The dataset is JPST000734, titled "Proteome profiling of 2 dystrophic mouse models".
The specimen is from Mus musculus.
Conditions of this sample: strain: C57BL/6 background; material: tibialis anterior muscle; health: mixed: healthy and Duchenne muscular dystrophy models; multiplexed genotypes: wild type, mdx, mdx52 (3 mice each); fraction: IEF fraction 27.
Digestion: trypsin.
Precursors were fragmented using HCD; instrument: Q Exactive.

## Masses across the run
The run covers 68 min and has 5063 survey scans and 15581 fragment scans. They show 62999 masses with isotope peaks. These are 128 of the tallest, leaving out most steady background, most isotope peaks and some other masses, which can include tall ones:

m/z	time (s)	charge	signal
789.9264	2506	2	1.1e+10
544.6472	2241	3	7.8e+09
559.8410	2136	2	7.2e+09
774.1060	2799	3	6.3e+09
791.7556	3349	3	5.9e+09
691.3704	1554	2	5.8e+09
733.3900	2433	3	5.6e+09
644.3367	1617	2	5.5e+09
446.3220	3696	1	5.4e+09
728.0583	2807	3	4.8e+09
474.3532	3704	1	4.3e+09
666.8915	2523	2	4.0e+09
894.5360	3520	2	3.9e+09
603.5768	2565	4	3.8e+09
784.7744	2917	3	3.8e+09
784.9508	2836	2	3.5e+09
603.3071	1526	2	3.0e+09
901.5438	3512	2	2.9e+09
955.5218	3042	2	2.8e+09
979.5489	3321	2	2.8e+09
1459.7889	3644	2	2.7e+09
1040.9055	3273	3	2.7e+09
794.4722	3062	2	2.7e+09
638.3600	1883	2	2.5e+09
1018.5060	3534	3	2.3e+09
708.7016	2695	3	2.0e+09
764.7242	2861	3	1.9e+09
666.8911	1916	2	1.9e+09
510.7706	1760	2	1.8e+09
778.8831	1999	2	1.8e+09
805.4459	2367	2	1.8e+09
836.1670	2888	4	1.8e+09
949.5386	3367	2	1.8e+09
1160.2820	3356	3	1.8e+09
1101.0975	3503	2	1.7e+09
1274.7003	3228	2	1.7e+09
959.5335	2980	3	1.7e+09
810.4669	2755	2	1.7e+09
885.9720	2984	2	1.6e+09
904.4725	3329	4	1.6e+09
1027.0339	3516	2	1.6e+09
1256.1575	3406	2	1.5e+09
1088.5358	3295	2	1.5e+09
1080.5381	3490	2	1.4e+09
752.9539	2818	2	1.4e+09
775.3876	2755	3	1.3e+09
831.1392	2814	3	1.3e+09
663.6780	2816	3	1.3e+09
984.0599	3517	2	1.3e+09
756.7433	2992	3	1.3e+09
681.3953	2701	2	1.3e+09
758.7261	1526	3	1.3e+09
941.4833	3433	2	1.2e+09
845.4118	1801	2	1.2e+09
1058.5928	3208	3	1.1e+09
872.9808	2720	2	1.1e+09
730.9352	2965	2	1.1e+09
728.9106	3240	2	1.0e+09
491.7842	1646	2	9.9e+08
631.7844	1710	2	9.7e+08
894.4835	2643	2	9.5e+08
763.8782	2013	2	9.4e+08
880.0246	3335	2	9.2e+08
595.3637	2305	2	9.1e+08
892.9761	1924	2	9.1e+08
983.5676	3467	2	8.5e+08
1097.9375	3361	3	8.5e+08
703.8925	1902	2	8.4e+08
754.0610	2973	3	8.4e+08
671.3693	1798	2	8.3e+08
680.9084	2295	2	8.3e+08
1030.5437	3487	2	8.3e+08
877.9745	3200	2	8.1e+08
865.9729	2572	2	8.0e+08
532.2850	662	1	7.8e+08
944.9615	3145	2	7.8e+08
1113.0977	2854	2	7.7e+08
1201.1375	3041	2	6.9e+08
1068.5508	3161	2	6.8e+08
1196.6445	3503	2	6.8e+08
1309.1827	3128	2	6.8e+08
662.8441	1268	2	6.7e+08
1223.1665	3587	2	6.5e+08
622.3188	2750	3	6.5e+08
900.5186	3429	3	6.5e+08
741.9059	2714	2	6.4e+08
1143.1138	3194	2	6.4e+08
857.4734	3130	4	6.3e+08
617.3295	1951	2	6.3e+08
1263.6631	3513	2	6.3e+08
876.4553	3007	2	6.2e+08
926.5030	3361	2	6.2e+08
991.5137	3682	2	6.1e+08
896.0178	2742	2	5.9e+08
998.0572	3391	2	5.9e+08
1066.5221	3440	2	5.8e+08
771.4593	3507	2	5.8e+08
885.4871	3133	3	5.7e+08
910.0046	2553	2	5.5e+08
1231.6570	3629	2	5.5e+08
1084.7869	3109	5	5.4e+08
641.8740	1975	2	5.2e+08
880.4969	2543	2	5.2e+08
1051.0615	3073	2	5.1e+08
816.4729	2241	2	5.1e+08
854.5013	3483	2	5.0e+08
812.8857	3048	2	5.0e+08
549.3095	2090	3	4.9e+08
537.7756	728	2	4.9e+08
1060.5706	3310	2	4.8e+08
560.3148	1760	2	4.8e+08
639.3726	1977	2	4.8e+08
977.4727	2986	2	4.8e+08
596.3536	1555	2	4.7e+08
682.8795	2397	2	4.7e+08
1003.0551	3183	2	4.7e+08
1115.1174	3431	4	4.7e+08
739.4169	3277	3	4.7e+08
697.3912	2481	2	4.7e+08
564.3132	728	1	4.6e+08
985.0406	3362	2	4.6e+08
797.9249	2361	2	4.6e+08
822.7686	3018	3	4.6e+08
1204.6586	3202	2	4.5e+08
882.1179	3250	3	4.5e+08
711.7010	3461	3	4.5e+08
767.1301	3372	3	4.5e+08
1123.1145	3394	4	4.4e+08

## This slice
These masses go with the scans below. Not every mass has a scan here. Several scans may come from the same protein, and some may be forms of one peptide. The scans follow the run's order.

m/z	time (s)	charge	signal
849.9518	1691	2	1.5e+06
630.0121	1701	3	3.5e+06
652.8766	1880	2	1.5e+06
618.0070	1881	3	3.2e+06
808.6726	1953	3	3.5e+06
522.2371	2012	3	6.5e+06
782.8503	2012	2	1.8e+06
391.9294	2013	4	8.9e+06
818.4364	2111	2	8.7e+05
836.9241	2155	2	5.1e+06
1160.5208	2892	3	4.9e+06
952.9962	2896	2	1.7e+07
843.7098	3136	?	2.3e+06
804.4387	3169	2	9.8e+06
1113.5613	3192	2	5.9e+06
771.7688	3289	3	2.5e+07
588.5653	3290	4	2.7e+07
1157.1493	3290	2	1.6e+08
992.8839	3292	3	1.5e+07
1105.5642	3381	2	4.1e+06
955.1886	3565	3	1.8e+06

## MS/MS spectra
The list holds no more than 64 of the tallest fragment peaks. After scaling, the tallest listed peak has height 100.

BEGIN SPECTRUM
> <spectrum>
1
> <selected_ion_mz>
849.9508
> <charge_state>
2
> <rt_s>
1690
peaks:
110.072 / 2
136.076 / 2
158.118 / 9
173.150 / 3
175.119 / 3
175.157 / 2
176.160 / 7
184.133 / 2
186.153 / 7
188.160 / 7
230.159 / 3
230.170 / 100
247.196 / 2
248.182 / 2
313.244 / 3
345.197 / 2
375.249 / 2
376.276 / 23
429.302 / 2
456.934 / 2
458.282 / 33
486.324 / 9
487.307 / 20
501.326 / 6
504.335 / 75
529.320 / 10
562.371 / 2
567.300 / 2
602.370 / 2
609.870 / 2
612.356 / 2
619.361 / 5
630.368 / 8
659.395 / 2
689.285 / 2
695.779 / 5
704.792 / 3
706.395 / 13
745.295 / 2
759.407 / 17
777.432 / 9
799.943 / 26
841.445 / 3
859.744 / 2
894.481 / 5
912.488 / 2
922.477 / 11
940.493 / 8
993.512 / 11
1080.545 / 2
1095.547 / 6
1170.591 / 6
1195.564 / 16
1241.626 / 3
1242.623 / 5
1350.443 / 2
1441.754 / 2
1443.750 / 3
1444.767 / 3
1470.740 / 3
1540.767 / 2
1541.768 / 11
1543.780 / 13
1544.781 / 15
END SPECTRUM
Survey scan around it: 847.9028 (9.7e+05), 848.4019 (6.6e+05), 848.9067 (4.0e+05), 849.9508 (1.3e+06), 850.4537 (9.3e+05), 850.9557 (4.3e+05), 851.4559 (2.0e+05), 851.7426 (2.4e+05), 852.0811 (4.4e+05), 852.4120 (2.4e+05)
Rank 1: (+229.16)-K(+100.02)ATEYASDQK(+229.16)
Match probability: 90%
Peak labels: 230.170 tag ion | 504.335 y(2) | 458.282 b(1) | 376.276 y(1) | 487.307 y(2)-NH3 | 759.407 b(4) | 1195.564 b(8) | 706.395 y(4) | 993.512 b(6) | 922.477 b(5) | 529.320 b(2) | 486.324 y(2)-H2O | 777.432 y(5) | 630.368 b(3) | 940.493 y(6) | 501.326 a(2) | 1170.591 y(8) | 894.481 a(5) | 619.361 y(3) | 1241.626 y(9) | 841.445 parent-NH3++ | 1080.545 b(7) | 612.356 b(3)-H2O | 136.076 Y immonium | 602.370 a(3)

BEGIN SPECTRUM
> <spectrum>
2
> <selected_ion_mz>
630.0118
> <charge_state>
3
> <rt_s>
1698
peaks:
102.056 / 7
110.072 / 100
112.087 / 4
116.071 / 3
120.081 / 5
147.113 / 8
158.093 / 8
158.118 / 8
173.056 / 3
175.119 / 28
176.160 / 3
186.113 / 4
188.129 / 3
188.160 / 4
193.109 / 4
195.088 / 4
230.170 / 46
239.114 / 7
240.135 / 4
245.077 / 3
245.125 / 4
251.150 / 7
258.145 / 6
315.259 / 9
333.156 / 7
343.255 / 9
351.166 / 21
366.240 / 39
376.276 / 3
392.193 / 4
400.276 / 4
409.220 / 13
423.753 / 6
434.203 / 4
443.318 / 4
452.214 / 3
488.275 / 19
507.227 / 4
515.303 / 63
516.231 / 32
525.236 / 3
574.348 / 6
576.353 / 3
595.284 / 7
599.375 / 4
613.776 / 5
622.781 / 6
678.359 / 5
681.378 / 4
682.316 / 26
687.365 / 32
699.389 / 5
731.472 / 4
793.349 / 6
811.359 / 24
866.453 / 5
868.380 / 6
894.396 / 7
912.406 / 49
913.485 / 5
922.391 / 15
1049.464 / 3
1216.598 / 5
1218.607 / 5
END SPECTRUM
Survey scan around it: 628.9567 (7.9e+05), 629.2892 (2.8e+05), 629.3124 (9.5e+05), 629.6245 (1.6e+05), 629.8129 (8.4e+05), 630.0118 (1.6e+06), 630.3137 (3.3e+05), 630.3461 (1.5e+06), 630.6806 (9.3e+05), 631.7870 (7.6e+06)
Rank 1: (+229.16)-IGDPSVDEDAQK(+229.16)R
Match probability: 99%
Peak labels: 515.303 b(3) | 230.170 tag ion | 366.240 y(4)++ | 687.365 y(10)++ | 175.119 y(1) | 488.275 y(6)++ | 343.255 b(1) | 315.259 a(1) | 158.093 y(1)-NH3 | 102.056 E immonium | 423.753 y(5)++ | 699.389 b(5) | 678.359 y(10)-H2O++ | 913.485 b(7) | 400.276 b(2) | 731.472 y(4) | 112.087 R-NH3 immonium | 681.378 b(5)-H2O

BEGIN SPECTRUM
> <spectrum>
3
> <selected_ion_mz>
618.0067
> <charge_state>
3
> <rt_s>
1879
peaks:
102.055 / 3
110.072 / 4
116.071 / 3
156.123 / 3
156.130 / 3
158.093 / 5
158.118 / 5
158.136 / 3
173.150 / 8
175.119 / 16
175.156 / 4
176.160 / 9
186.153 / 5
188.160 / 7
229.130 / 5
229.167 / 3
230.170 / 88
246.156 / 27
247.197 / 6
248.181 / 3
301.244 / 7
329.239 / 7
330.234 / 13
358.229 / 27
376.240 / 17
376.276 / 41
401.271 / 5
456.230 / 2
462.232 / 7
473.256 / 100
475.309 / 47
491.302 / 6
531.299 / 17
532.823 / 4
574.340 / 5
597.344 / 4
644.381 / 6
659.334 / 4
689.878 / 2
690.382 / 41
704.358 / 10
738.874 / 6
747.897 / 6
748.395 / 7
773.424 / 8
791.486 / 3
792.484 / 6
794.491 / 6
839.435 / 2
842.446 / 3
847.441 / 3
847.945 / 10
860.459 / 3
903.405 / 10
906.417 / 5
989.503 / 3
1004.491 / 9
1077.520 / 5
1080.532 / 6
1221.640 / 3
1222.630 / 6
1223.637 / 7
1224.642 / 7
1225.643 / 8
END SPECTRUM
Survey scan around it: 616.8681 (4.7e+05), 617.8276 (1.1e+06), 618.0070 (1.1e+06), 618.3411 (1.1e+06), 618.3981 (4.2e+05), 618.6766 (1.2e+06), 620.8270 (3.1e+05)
Rank 1: (+229.16)-QN(+0.98)WEDTK(+229.16)DK(+229.16)
Match probability: 99%
Peak labels: 473.256 b(2) | 230.170 tag ion | 475.309 y(4)++ | 690.382 y(7)++ | 376.276 y(1) | 246.156 y(2)++ | 358.229 b(1) | 330.234 a(1) | 903.405 b(5) | 748.395 y(8)++ M+1 | 491.302 y(2) | 747.897 y(8)++ | 738.874 b(8)++ | 574.340 int(DTK(+229.16)) | 597.344 y(6)++ | 532.823 y(5)++ | 659.334 b(3) | 102.055 E immonium | 456.230 b(2)-NH3

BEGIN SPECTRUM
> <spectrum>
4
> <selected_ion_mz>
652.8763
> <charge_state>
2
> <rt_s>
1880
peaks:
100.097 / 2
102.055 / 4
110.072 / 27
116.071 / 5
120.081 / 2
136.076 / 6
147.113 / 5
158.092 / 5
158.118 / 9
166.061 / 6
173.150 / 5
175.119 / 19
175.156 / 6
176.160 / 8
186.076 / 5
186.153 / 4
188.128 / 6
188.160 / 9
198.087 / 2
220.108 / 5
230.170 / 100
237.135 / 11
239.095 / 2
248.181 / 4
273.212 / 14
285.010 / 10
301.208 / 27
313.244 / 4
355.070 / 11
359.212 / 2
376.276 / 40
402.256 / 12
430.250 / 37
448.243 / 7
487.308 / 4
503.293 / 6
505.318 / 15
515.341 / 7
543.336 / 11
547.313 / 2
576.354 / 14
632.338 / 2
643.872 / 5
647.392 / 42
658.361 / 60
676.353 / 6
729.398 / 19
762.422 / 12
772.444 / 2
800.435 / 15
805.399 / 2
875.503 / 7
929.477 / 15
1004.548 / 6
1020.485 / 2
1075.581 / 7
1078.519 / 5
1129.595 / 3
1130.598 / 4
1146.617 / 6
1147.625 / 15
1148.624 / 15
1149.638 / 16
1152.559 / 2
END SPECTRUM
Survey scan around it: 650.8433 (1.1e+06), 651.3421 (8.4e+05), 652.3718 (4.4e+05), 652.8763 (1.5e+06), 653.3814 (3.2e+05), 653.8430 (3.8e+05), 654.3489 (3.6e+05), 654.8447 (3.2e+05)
Rank 1: (+229.16)-AELDAAEK(+229.16)
Match probability: 99%
Peak labels: 230.170 tag ion | 658.361 b(4) | 647.392 y(4) | 376.276 y(1) | 430.250 b(2) | 301.208 b(1) | 729.398 b(5) | 800.435 b(6) | 505.318 y(2) | 929.477 b(7) | 576.354 y(3) | 273.212 a(1) | 402.256 a(2) | 762.422 y(5) | 543.336 b(3) | 875.503 y(6) | 515.341 a(3) | 1004.548 y(7) | 643.872 parent-H2O++ | 487.308 y(2)-H2O | 102.055 E immonium | 772.444 a(6)

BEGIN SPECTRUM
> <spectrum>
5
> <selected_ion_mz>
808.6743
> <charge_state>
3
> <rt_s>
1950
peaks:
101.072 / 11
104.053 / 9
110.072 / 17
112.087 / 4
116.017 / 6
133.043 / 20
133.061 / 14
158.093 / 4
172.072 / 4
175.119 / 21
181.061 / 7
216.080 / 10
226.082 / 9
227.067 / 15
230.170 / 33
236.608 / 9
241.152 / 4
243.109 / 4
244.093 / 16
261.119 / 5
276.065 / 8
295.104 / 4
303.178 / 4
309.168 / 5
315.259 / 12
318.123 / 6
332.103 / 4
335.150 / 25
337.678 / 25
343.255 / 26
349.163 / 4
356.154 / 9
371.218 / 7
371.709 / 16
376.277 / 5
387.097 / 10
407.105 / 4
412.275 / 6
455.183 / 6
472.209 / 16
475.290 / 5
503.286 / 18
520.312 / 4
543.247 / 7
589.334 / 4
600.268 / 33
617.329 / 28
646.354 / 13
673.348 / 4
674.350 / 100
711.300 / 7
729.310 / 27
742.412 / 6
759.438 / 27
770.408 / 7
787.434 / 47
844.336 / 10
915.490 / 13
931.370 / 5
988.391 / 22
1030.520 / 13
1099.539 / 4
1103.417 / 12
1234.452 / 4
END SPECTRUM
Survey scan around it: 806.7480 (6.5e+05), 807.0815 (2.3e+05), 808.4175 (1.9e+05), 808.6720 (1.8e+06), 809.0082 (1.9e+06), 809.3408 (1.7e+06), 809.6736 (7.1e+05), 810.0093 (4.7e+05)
Rank 1: (+229.16)-LC(+57.02)NGIQDC(+57.02)MDGSDEGAHC(+57.02)R
Match probability: 99%
Peak labels: 674.350 b(4) | 787.434 b(5) | 230.170 tag ion | 600.268 y(5) | 617.329 b(3) | 759.438 a(5) | 729.310 y(6) | 343.255 b(1) | 335.150 y(2) | 988.391 y(9) | 175.119 y(1) | 133.043 C(cam) immonium | 503.286 b(2) | 110.072 H immonium | 244.093 int(QD) | 472.209 y(3) | 915.490 b(6) | 646.354 a(4) | 1030.520 b(7) | 1103.417 y(10) | 315.259 a(1) | 101.072 Q immonium | 844.336 y(7) | 356.154 y(6)-H2O++ | 236.608 y(3)++ | 104.053 M immonium | 276.065 int(DC(+57.02)) | 543.247 y(4) | 711.300 y(6)-H2O | 770.408 b(5)-NH3 | 318.123 y(2)-NH3 | 455.183 y(3)-NH3 | 931.370 y(8) | 475.290 a(2) | 112.087 R-NH3 immonium | 332.103 int(C(+57.02)NG) | 407.105 int(DC(+57.02)M) | 589.334 a(3) | 1234.452 y(11) | 172.072 int(NG) | 158.093 y(1)-NH3

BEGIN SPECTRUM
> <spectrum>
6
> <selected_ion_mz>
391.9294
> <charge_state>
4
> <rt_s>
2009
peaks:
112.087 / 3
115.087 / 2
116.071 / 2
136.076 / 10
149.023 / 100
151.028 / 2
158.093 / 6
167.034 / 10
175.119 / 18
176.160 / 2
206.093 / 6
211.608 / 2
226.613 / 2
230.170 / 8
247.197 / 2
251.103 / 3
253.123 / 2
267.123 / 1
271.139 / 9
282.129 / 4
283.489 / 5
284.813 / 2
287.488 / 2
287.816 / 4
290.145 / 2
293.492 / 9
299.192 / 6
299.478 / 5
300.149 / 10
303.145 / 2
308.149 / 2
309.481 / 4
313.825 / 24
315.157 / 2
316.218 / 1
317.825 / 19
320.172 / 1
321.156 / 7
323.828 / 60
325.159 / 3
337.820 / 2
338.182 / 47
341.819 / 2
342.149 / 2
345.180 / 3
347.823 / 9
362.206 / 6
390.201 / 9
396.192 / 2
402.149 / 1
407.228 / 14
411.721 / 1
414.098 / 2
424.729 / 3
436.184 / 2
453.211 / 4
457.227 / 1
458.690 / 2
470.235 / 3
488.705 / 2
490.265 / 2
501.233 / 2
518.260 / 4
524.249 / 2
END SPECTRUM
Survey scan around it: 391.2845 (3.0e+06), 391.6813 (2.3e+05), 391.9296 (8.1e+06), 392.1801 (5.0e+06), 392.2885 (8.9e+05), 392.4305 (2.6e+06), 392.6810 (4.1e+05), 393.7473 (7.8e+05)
Rank 1: (+229.16)-C(+57.02)QALVSDADYR with a calcium ion in place of two protons (+37.947 Da); the site is not settled
Match probability: 90%
Peak labels: 338.182 y(2) | 175.119 y(1) | 136.076 Y immonium | 390.201 b(1) | 230.170 tag ion | 321.156 y(2)-NH3 | 158.093 y(1)-NH3 | 362.206 a(1) | 518.260 b(2) | 453.211 y(3) | 112.087 R-NH3 immonium | 524.249 y(4) | 436.184 y(3)-NH3 | 488.705 y(8)++ | 490.265 a(2) | 501.233 b(2)-NH3 | 320.172 y(2)-H2O

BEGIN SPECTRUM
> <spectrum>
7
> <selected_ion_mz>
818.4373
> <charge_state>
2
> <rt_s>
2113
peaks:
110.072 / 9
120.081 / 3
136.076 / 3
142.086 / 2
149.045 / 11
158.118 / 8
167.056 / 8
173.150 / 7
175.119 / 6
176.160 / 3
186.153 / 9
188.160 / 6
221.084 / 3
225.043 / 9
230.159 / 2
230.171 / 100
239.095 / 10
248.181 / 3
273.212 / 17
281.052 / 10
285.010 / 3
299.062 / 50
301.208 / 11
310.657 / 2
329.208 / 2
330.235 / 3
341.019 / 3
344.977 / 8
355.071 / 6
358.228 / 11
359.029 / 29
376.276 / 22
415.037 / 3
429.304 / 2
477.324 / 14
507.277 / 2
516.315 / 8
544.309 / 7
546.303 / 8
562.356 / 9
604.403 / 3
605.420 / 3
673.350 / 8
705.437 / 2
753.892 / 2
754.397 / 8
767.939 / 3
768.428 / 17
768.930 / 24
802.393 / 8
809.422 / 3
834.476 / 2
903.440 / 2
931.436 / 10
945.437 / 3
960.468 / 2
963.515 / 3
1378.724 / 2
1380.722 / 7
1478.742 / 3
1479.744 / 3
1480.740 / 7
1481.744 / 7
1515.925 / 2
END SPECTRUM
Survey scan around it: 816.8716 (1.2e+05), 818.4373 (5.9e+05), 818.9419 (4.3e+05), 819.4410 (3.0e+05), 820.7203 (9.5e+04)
Rank 1: (+229.16)-AGWEEEK(+100.02)TK(+229.16)
Match probability: 90%
Peak labels: 230.171 tag ion | 376.276 y(1) | 273.212 a(1) | 477.324 y(2) | 301.208 b(1) | 358.228 b(2) | 931.436 b(6) | 802.393 b(5) | 673.350 b(4) | 516.315 a(3) | 544.309 b(3) | 963.515 y(5) | 330.235 a(2) | 809.422 parent-H2O++ | 705.437 y(3) | 903.440 a(6) | 834.476 y(4)

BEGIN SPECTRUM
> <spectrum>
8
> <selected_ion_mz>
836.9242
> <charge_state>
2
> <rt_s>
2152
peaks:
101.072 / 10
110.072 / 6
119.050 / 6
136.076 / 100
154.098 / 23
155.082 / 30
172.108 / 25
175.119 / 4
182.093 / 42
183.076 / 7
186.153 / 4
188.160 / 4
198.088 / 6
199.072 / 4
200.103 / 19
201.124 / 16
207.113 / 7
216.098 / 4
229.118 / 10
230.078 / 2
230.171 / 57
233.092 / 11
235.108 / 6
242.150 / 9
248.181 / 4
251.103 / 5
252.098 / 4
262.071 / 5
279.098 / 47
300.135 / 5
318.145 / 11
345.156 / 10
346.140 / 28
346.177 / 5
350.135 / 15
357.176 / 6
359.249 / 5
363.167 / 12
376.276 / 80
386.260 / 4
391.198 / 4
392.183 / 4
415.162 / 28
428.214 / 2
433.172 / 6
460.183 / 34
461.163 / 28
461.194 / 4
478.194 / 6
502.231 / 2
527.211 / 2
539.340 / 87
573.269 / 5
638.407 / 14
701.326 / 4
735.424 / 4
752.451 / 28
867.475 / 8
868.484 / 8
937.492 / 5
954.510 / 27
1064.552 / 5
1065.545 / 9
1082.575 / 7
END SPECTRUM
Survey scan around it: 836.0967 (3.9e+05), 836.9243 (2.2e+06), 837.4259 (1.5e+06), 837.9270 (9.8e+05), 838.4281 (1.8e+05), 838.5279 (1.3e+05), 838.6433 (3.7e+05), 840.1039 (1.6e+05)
Rank 1: QAYDLQSDNVYK(+229.16)
Match probability: 99%
Peak labels: 136.076 Y immonium | 539.340 y(2) | 376.276 y(1) | 230.171 tag ion | 279.098 int(YD) | 182.093 b(2)-H2O | 460.183 b(4)-H2O | 461.163 b(4)-NH3 | 346.140 b(3)-NH3 | 752.451 y(4) | 954.510 y(6) | 172.108 a(2) | 200.103 b(2) | 201.124 int(DL-CO) | 350.135 int(AYD) | 638.407 y(3) | 363.167 b(3) | 101.072 a(1) | 345.156 b(3)-H2O | 229.118 int(DL) | 242.150 int(LQ) | 1065.545 y(7)-NH3 | 868.484 y(5) M+1 | 867.475 y(5) | 207.113 int(AY-CO) | 183.076 b(2)-NH3 | 1082.575 y(7) | 357.176 int(DLQ) | 235.108 int(AY) | 478.194 b(4) | 198.088 int(QS-H2O) | 1064.552 y(7)-H2O | 251.103 int(YD-CO) | 937.492 y(6)-NH3 | 359.249 y(1)-NH3 | 573.269 b(5)-H2O | 392.183 int(YDL) | 735.424 y(4)-NH3 | 216.098 int(QS) | 701.326 b(6)-H2O | 230.078 int(DN)

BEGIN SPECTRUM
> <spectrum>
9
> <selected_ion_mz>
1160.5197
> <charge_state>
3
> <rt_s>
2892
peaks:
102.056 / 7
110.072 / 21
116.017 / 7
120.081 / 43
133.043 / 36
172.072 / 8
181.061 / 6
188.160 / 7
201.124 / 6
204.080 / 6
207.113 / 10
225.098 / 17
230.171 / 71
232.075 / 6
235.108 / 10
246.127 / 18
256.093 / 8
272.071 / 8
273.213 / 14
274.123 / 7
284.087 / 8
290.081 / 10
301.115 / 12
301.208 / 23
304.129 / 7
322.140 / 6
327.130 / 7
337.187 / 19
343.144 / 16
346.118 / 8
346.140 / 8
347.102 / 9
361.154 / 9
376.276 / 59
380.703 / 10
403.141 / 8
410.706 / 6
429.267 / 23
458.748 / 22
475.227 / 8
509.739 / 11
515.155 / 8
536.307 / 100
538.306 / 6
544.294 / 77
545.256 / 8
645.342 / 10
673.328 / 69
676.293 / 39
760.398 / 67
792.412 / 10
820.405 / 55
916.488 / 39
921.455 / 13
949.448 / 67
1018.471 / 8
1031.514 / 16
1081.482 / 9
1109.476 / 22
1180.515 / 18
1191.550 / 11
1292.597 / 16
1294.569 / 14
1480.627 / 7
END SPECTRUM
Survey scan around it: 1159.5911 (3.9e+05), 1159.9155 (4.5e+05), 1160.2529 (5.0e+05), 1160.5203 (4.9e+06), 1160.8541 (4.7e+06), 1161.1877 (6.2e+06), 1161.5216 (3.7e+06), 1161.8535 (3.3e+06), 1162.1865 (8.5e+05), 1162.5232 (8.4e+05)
Rank 1: (+229.16)-AQDEFEC(+57.02)ANGEC(+57.02)ISFSLTC(+57.02)DGVSHC(+57.02)K(+229.16)
Match probability: 99%
Peak labels: 536.307 y(2) | 544.294 b(3) | 230.171 tag ion | 949.448 b(6) | 760.398 y(4) | 376.276 y(1) | 820.405 b(5) | 120.081 F immonium | 916.488 y(6) | 133.043 C(cam) immonium | 301.208 b(1) | 429.267 b(2) | 458.748 y(6)++ | 1109.476 b(7) | 110.072 H immonium | 337.187 y(3)++ | 246.127 int(C(+57.02)I-CO) | 1180.515 b(8) | 225.098 int(SH) | 1031.514 y(7) | 343.144 int(C(+57.02)IS-H2O) | 1292.597 y(9) | 1294.569 b(9) | 273.213 a(1) | 921.455 a(6) | 301.115 int(NGE) | 1191.550 y(8) | 207.113 int(SF-CO) | 290.081 int(EC(+57.02)) | 380.703 y(4)++ | 792.412 a(5) | 235.108 int(SF) | 347.102 int(GEC(+57.02)) | 361.154 int(C(+57.02)IS) | 1081.482 a(7) | 272.071 int(EC(+57.02)-H2O) | 346.118 int(C(+57.02)AN) | 172.072 int(NG) | 403.141 int(C(+57.02)ANG) | 304.129 int(SFS-H2O) | 1480.627 b(11) | 102.056 E immonium | 274.123 int(C(+57.02)I) | 322.140 int(SFS) | 204.080 int(C(+57.02)A-CO) | 232.075 int(C(+57.02)A) | 201.124 int(IS)

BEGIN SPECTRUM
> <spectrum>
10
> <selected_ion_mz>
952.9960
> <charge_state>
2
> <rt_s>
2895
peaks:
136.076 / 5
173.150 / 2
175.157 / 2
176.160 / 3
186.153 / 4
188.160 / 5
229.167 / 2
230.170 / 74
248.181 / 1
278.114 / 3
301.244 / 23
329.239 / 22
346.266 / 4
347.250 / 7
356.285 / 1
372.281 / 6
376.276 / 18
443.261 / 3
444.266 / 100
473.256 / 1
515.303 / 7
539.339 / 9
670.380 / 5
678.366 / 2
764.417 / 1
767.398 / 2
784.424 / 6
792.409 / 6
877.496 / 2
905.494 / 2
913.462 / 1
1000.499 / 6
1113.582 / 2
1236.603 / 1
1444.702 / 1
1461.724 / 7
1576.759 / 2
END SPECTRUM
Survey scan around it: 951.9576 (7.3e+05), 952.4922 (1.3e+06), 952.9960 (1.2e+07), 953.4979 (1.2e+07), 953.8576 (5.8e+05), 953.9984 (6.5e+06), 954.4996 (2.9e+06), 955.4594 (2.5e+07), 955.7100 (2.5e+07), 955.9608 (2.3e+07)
Rank 1: (+229.16)-VN(+0.98)AYNISENMYK(+229.16)
Match probability: 99%
Peak labels: 444.266 b(2) | 230.170 tag ion | 301.244 a(1) | 329.239 b(1) | 376.276 y(1) | 539.339 y(2) | 515.303 b(3) | 1461.724 y(10) | 792.409 b(5) | 784.424 y(4) | 1000.499 y(6) | 670.380 y(3) | 136.076 Y immonium | 278.114 int(YN) | 1576.759 y(11) | 905.494 b(6) | 678.366 b(4) | 1113.582 y(7) | 877.496 a(6) | 767.398 y(4)-NH3 | 1444.702 y(10)-NH3 | 913.462 y(5) | 764.417 a(5)

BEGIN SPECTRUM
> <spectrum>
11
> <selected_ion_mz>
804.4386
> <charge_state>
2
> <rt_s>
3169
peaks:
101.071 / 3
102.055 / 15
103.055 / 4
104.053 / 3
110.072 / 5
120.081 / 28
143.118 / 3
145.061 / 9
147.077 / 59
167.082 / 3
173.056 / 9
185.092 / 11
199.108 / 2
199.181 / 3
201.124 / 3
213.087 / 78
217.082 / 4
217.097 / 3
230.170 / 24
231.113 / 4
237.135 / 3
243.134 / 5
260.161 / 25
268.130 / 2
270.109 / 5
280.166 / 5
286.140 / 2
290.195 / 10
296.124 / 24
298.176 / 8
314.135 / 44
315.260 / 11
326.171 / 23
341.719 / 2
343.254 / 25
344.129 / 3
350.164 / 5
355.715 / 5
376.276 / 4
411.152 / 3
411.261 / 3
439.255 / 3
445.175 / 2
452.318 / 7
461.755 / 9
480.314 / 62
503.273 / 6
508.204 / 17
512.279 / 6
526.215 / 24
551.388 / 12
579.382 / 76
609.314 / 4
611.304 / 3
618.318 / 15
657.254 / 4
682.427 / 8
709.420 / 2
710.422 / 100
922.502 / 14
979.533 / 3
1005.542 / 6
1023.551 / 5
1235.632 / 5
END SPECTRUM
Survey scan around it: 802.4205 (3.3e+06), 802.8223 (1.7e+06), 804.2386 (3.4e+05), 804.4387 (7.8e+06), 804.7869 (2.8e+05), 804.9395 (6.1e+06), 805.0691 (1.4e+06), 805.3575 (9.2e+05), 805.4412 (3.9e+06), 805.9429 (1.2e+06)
Rank 1: (+229.16)-IHVMPDTPDILQ
Match probability: 99%
Peak labels: 710.422 b(4) | 213.087 int(PD) | 579.382 b(3) | 480.314 b(2) | 147.077 y(1) | 314.135 int(PDT) | 260.161 y(2) | 343.254 b(1) | 296.124 int(PDT-H2O) | 526.215 int(PDTPD) | 230.170 tag ion | 326.171 int(PDI) | 618.318 b(9)++ | 922.502 b(6) | 551.388 a(3) | 315.260 a(1) | 185.092 int(PD-CO) | 461.755 b(6)++ | 682.427 a(4) | 452.318 a(2) | 503.273 b(7)-H2O++ | 1005.542 b(7)-H2O | 512.279 b(7)++ | 243.134 y(2)-NH3 | 110.072 H immonium | 1023.551 b(7) | 1235.632 b(9) | 609.314 b(9)-H2O++ | 217.082 int(DT) | 439.255 int(PDIL) | 344.129 int(MPD) | 237.135 int(HV) | 104.053 M immonium | 101.071 Q immonium | 199.108 int(TP) | 445.175 int(MPDT)

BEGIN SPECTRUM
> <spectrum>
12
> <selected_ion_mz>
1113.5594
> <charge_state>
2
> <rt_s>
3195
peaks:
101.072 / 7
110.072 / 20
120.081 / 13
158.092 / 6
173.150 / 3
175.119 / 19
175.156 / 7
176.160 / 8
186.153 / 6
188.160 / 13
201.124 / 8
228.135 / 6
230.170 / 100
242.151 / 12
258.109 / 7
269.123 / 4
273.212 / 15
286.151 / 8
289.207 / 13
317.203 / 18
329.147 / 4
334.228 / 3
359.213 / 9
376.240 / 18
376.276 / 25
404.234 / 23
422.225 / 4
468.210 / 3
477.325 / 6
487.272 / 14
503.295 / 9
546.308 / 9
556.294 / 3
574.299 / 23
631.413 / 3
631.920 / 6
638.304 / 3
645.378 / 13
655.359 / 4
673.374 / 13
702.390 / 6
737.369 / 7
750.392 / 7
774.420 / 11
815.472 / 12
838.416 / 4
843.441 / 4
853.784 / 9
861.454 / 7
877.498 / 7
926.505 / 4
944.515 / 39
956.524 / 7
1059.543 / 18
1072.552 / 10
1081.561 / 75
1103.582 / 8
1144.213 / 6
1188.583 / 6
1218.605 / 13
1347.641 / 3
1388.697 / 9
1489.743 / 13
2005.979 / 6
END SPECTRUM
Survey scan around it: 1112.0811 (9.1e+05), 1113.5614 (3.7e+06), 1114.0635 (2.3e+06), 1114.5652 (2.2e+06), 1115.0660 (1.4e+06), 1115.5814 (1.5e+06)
Rank 1: (+229.16)-SSM(+15.99)SVTSLEDELQASIQR
Match probability: 99%
Peak labels: 230.170 tag ion | 1081.561 parent-CH4SO++ | 944.515 y(8) | 404.234 b(2) | 175.119 y(1) | 376.240 a(2) | 317.203 b(1) | 1059.543 y(9) | 487.272 b(3)-CH4SO | 673.374 b(5)-CH4SO | 289.207 a(1) | 1489.743 y(13) | 1218.605 b(10)-CH4SO | 815.472 y(7) | 774.420 b(6)-CH4SO | 1388.697 y(12) | 503.295 y(4) | 286.151 y(2)-NH3 | 1103.582 b(9)-CH4SO | 737.369 b(5) | 861.454 b(7)-CH4SO | 101.072 Q immonium | 158.092 y(1)-NH3 | 702.390 y(6) | 1188.583 y(10) | 838.416 b(6) | 926.505 y(8)-H2O | 1347.641 b(11)-CH4SO | 638.304 b(4)

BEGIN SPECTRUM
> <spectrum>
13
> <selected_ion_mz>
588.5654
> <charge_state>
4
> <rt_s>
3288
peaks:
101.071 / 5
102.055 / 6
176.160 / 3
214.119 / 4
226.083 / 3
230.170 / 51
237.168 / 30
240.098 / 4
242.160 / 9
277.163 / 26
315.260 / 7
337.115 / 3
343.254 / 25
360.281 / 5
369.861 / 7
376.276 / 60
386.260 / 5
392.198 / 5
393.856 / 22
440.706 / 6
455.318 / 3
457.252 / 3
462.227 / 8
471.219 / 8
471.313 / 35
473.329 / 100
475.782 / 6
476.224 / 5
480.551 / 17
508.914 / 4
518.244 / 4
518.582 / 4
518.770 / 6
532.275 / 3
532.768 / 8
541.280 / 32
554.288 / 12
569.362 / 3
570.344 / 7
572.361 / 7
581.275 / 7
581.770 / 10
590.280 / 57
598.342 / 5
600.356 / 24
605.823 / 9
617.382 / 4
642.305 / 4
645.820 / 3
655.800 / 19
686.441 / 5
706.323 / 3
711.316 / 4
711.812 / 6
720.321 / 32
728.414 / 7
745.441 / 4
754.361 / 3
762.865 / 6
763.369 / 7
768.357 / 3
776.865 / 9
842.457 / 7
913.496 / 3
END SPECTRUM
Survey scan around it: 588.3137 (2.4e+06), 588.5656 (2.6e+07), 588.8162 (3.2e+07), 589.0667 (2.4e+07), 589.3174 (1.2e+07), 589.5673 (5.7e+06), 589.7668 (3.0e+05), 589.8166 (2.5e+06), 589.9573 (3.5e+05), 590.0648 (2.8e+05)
Rank 1: no confident match

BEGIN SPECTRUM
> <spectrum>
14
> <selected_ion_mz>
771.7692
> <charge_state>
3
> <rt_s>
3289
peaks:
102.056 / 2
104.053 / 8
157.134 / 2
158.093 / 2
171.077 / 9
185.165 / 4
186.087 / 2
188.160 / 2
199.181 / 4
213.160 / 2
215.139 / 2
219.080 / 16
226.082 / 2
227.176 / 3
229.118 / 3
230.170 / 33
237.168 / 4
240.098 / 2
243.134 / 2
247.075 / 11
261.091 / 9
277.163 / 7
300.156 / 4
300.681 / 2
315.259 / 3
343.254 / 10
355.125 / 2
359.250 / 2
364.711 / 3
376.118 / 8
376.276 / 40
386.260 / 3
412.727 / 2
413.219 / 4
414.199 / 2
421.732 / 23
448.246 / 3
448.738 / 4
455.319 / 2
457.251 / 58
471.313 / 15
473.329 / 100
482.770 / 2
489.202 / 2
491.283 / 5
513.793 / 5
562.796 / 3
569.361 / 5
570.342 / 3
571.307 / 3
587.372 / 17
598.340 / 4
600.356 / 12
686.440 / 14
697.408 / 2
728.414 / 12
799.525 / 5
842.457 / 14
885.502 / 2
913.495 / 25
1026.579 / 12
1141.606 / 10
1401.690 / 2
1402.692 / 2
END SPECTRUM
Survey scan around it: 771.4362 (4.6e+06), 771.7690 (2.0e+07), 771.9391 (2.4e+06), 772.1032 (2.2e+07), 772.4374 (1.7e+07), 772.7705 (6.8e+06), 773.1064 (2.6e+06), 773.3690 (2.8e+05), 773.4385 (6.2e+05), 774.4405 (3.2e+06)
Rank 1: (+229.16)-LQEQNAIDMEIIVNPK(+229.16)
Match probability: 99%
Peak labels: 473.329 y(2) | 376.276 y(1) | 230.170 tag ion | 913.495 b(6) | 587.372 y(3) | 219.080 int(DM-CO) | 471.313 b(2) | 686.440 y(4) | 842.457 b(5) | 1026.579 b(7) | 728.414 b(4) | 600.356 b(3) | 247.075 int(DM) | 343.254 b(1) | 1141.606 b(8) | 261.091 int(ME) | 376.118 int(DME) | 104.053 M immonium | 799.525 y(5) | 569.361 y(3)-H2O | 300.156 int(AID) | 237.168 y(2)++ | 199.181 int(II-CO) | 185.165 int(IV-CO) | 229.118 int(ID) | 570.342 y(3)-NH3 | 227.176 int(II) | 315.259 a(1) | 455.319 y(2)-H2O | 414.199 int(NAID) | 186.087 int(NA) | 1402.692 b(10) M+1 | 1401.690 b(10) | 213.160 int(IV) | 215.139 int(EI-CO) | 102.056 E immonium | 489.202 int(IDME) | 243.134 int(EI) | 158.093 int(NA-CO) | 359.250 y(1)-NH3 | 885.502 a(6)

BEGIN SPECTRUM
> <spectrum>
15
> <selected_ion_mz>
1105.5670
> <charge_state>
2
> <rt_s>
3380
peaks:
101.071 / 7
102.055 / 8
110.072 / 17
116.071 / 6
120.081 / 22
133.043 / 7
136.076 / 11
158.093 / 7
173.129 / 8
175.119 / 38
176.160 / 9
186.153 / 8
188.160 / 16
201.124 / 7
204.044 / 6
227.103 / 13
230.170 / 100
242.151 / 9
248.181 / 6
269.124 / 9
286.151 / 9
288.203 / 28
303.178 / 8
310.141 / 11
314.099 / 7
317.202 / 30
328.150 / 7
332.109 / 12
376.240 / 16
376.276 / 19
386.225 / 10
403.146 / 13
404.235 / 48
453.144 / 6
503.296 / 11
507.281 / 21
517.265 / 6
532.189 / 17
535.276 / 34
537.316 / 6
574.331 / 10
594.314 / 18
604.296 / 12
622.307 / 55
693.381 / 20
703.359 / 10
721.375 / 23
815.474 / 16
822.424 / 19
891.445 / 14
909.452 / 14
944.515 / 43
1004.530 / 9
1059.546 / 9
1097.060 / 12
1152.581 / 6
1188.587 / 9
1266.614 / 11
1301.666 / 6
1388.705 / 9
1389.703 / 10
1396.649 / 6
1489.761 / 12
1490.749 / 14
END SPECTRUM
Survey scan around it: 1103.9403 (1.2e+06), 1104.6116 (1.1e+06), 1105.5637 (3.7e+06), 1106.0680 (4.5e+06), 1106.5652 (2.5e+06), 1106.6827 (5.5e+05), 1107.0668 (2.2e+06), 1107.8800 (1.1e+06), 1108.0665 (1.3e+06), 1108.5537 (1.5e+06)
Compared with scan 12, this peptide measures about 15.98 Da lighter. Shared peaks include scan 12's y(1), y(4), y(7), y(8), y(9), y(10), y(12) and y(13). Moved by the same mass: that scan's b(4) to 622.307, b(5) to 721.375, b(6) to 822.424.
Rank 1: (+229.16)-SSMSVTSLEDELQASIQR
Match probability: 99%
Peak labels: 230.170 tag ion | 622.307 b(4) | 404.235 b(2) | 944.515 y(8) | 175.119 y(1) | 535.276 b(3) | 317.202 b(1) | 721.375 b(5) | 507.281 a(3) | 693.381 a(5) | 822.424 b(6) | 594.314 a(4) | 815.474 y(7) | 376.240 a(2) | 909.452 b(7) | 891.445 b(7)-H2O | 604.296 b(4)-H2O | 1097.060 parent-NH3++ | 1489.761 y(13) | 503.296 y(4) | 1266.614 b(10) | 703.359 b(5)-H2O | 386.225 b(2)-H2O | 1389.703 y(12) M+1 | 574.331 y(5) | 286.151 y(2)-NH3 | 1388.705 y(12) | 242.151 int(LQ) | 1059.546 y(9) | 1188.587 y(10) | 1004.530 b(8)-H2O | 303.178 y(2) | 102.055 E immonium | 173.129 int(VT-CO) | 101.071 Q immonium | 158.093 y(1)-NH3 | 201.124 int(VT) | 517.265 b(3)-H2O | 1301.666 y(11)

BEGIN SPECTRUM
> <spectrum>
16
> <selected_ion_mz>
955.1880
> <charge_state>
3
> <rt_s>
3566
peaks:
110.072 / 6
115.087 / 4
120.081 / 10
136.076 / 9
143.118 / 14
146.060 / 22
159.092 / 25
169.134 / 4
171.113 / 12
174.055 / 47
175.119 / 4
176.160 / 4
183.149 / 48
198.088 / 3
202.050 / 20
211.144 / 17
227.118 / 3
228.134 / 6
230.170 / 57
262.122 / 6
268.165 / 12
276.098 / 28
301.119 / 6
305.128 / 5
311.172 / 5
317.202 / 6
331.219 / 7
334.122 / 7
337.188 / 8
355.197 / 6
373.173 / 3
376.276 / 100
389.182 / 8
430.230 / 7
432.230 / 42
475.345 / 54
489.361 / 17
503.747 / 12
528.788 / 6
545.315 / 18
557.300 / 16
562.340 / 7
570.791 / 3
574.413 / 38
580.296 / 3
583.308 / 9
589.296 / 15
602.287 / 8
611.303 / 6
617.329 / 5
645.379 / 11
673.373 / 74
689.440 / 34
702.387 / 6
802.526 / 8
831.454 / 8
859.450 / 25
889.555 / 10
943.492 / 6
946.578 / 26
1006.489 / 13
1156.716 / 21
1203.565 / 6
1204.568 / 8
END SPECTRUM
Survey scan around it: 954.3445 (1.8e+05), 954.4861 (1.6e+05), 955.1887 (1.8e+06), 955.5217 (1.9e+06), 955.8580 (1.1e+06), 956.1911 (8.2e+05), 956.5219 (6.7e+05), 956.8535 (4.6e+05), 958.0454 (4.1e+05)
Rank 1: (+229.16)-SDLQWM(+15.99)RGIGWVPIGSLDVEK(+229.16) as its M+3 isotope
Match probability: 60%
Peak labels: 376.276 y(1) | 673.373 b(4) | 230.170 tag ion | 432.230 b(2) | 159.092 W immonium | 859.450 b(5) | 545.315 b(3) | 1006.489 b(6) | 268.165 int(PIG) | 645.379 a(4) | 583.308 int(PIGSLD) | 831.454 a(5) | 702.387 y(4)-NH3 | 228.134 int(GIG) | 355.197 int(PIGS) | 317.202 b(1) | 373.173 int(GSLD)

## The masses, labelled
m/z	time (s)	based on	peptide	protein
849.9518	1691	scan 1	(+229.16)-K(+100.02)ATEYASDQK(+229.16)	Neb
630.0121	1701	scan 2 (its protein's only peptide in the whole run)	(+229.16)-IGDPSVDEDAQK(+229.16)R	Syne3 (rests on one peptide)
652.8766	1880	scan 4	(+229.16)-AELDAAEK(+229.16)	Asph
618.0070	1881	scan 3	(+229.16)-QN(+0.98)WEDTK(+229.16)DK(+229.16)	Neb
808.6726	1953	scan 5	(+229.16)-LC(+57.02)NGIQDC(+57.02)MDGSDEGAHC(+57.02)R	Lrp1
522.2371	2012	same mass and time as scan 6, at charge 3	(+229.16)-C(+57.02)QALVSDADYR + a calcium ion in place of two protons (+37.947 Da) (site open)	Neb
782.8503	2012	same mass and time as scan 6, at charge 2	(+229.16)-C(+57.02)QALVSDADYR with a calcium ion in place of two protons (+37.947 Da) (unlocalised)	Neb
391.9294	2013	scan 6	(+229.16)-C(+57.02)QALVSDADYR, carrying a calcium ion in place of two protons (+37.947 Da) at an undetermined site	Neb
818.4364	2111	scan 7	(+229.16)-AGWEEEK(+100.02)TK(+229.16)	Neb
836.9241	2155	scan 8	QAYDLQSDNVYK(+229.16)	Neb
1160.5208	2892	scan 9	(+229.16)-AQDEFEC(+57.02)ANGEC(+57.02)ISFSLTC(+57.02)DGVSHC(+57.02)K(+229.16)	Lrp1
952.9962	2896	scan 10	(+229.16)-VN(+0.98)AYNISENMYK(+229.16)	Neb
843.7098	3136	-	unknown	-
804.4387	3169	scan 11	(+229.16)-IHVMPDTPDILQ	Neb
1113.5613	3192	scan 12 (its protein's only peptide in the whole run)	(+229.16)-SSM(+15.99)SVTSLEDELQASIQR	Sfxn1 (rests on one peptide)
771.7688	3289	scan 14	(+229.16)-LQEQNAIDMEIIVNPK(+229.16)	Ugp2
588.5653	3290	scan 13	unknown	-
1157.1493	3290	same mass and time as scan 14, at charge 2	(+229.16)-LQEQNAIDMEIIVNPK(+229.16)	Ugp2
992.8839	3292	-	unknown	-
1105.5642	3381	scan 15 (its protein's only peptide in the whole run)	(+229.16)-SSMSVTSLEDELQASIQR	Sfxn1 (rests on one peptide)
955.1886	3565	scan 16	(+229.16)-SDLQWM(+15.99)RGIGWVPIGSLDVEK(+229.16) as its M+3 isotope (uncertain)	Neb, if the peptide is right

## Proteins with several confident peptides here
- Scans 1, 3, 6, 7, 8, 10 and 11: 7 peptides of Nebulin (Neb, A0A571BF58). These scans cover residues 169-177, 1037-1048, 1781-1789, 2189-2198, 2243-2254, 2367-2377 and 2640-2651 of its 7523 residues. Scan 16 may belong here too.
- Scans 5 and 9: 2 peptides of Prolow-density lipoprotein receptor-related protein 1 (Lrp1, Q91ZX7). These scans cover residues 92-110 and 2527-2552 of its 4545 residues.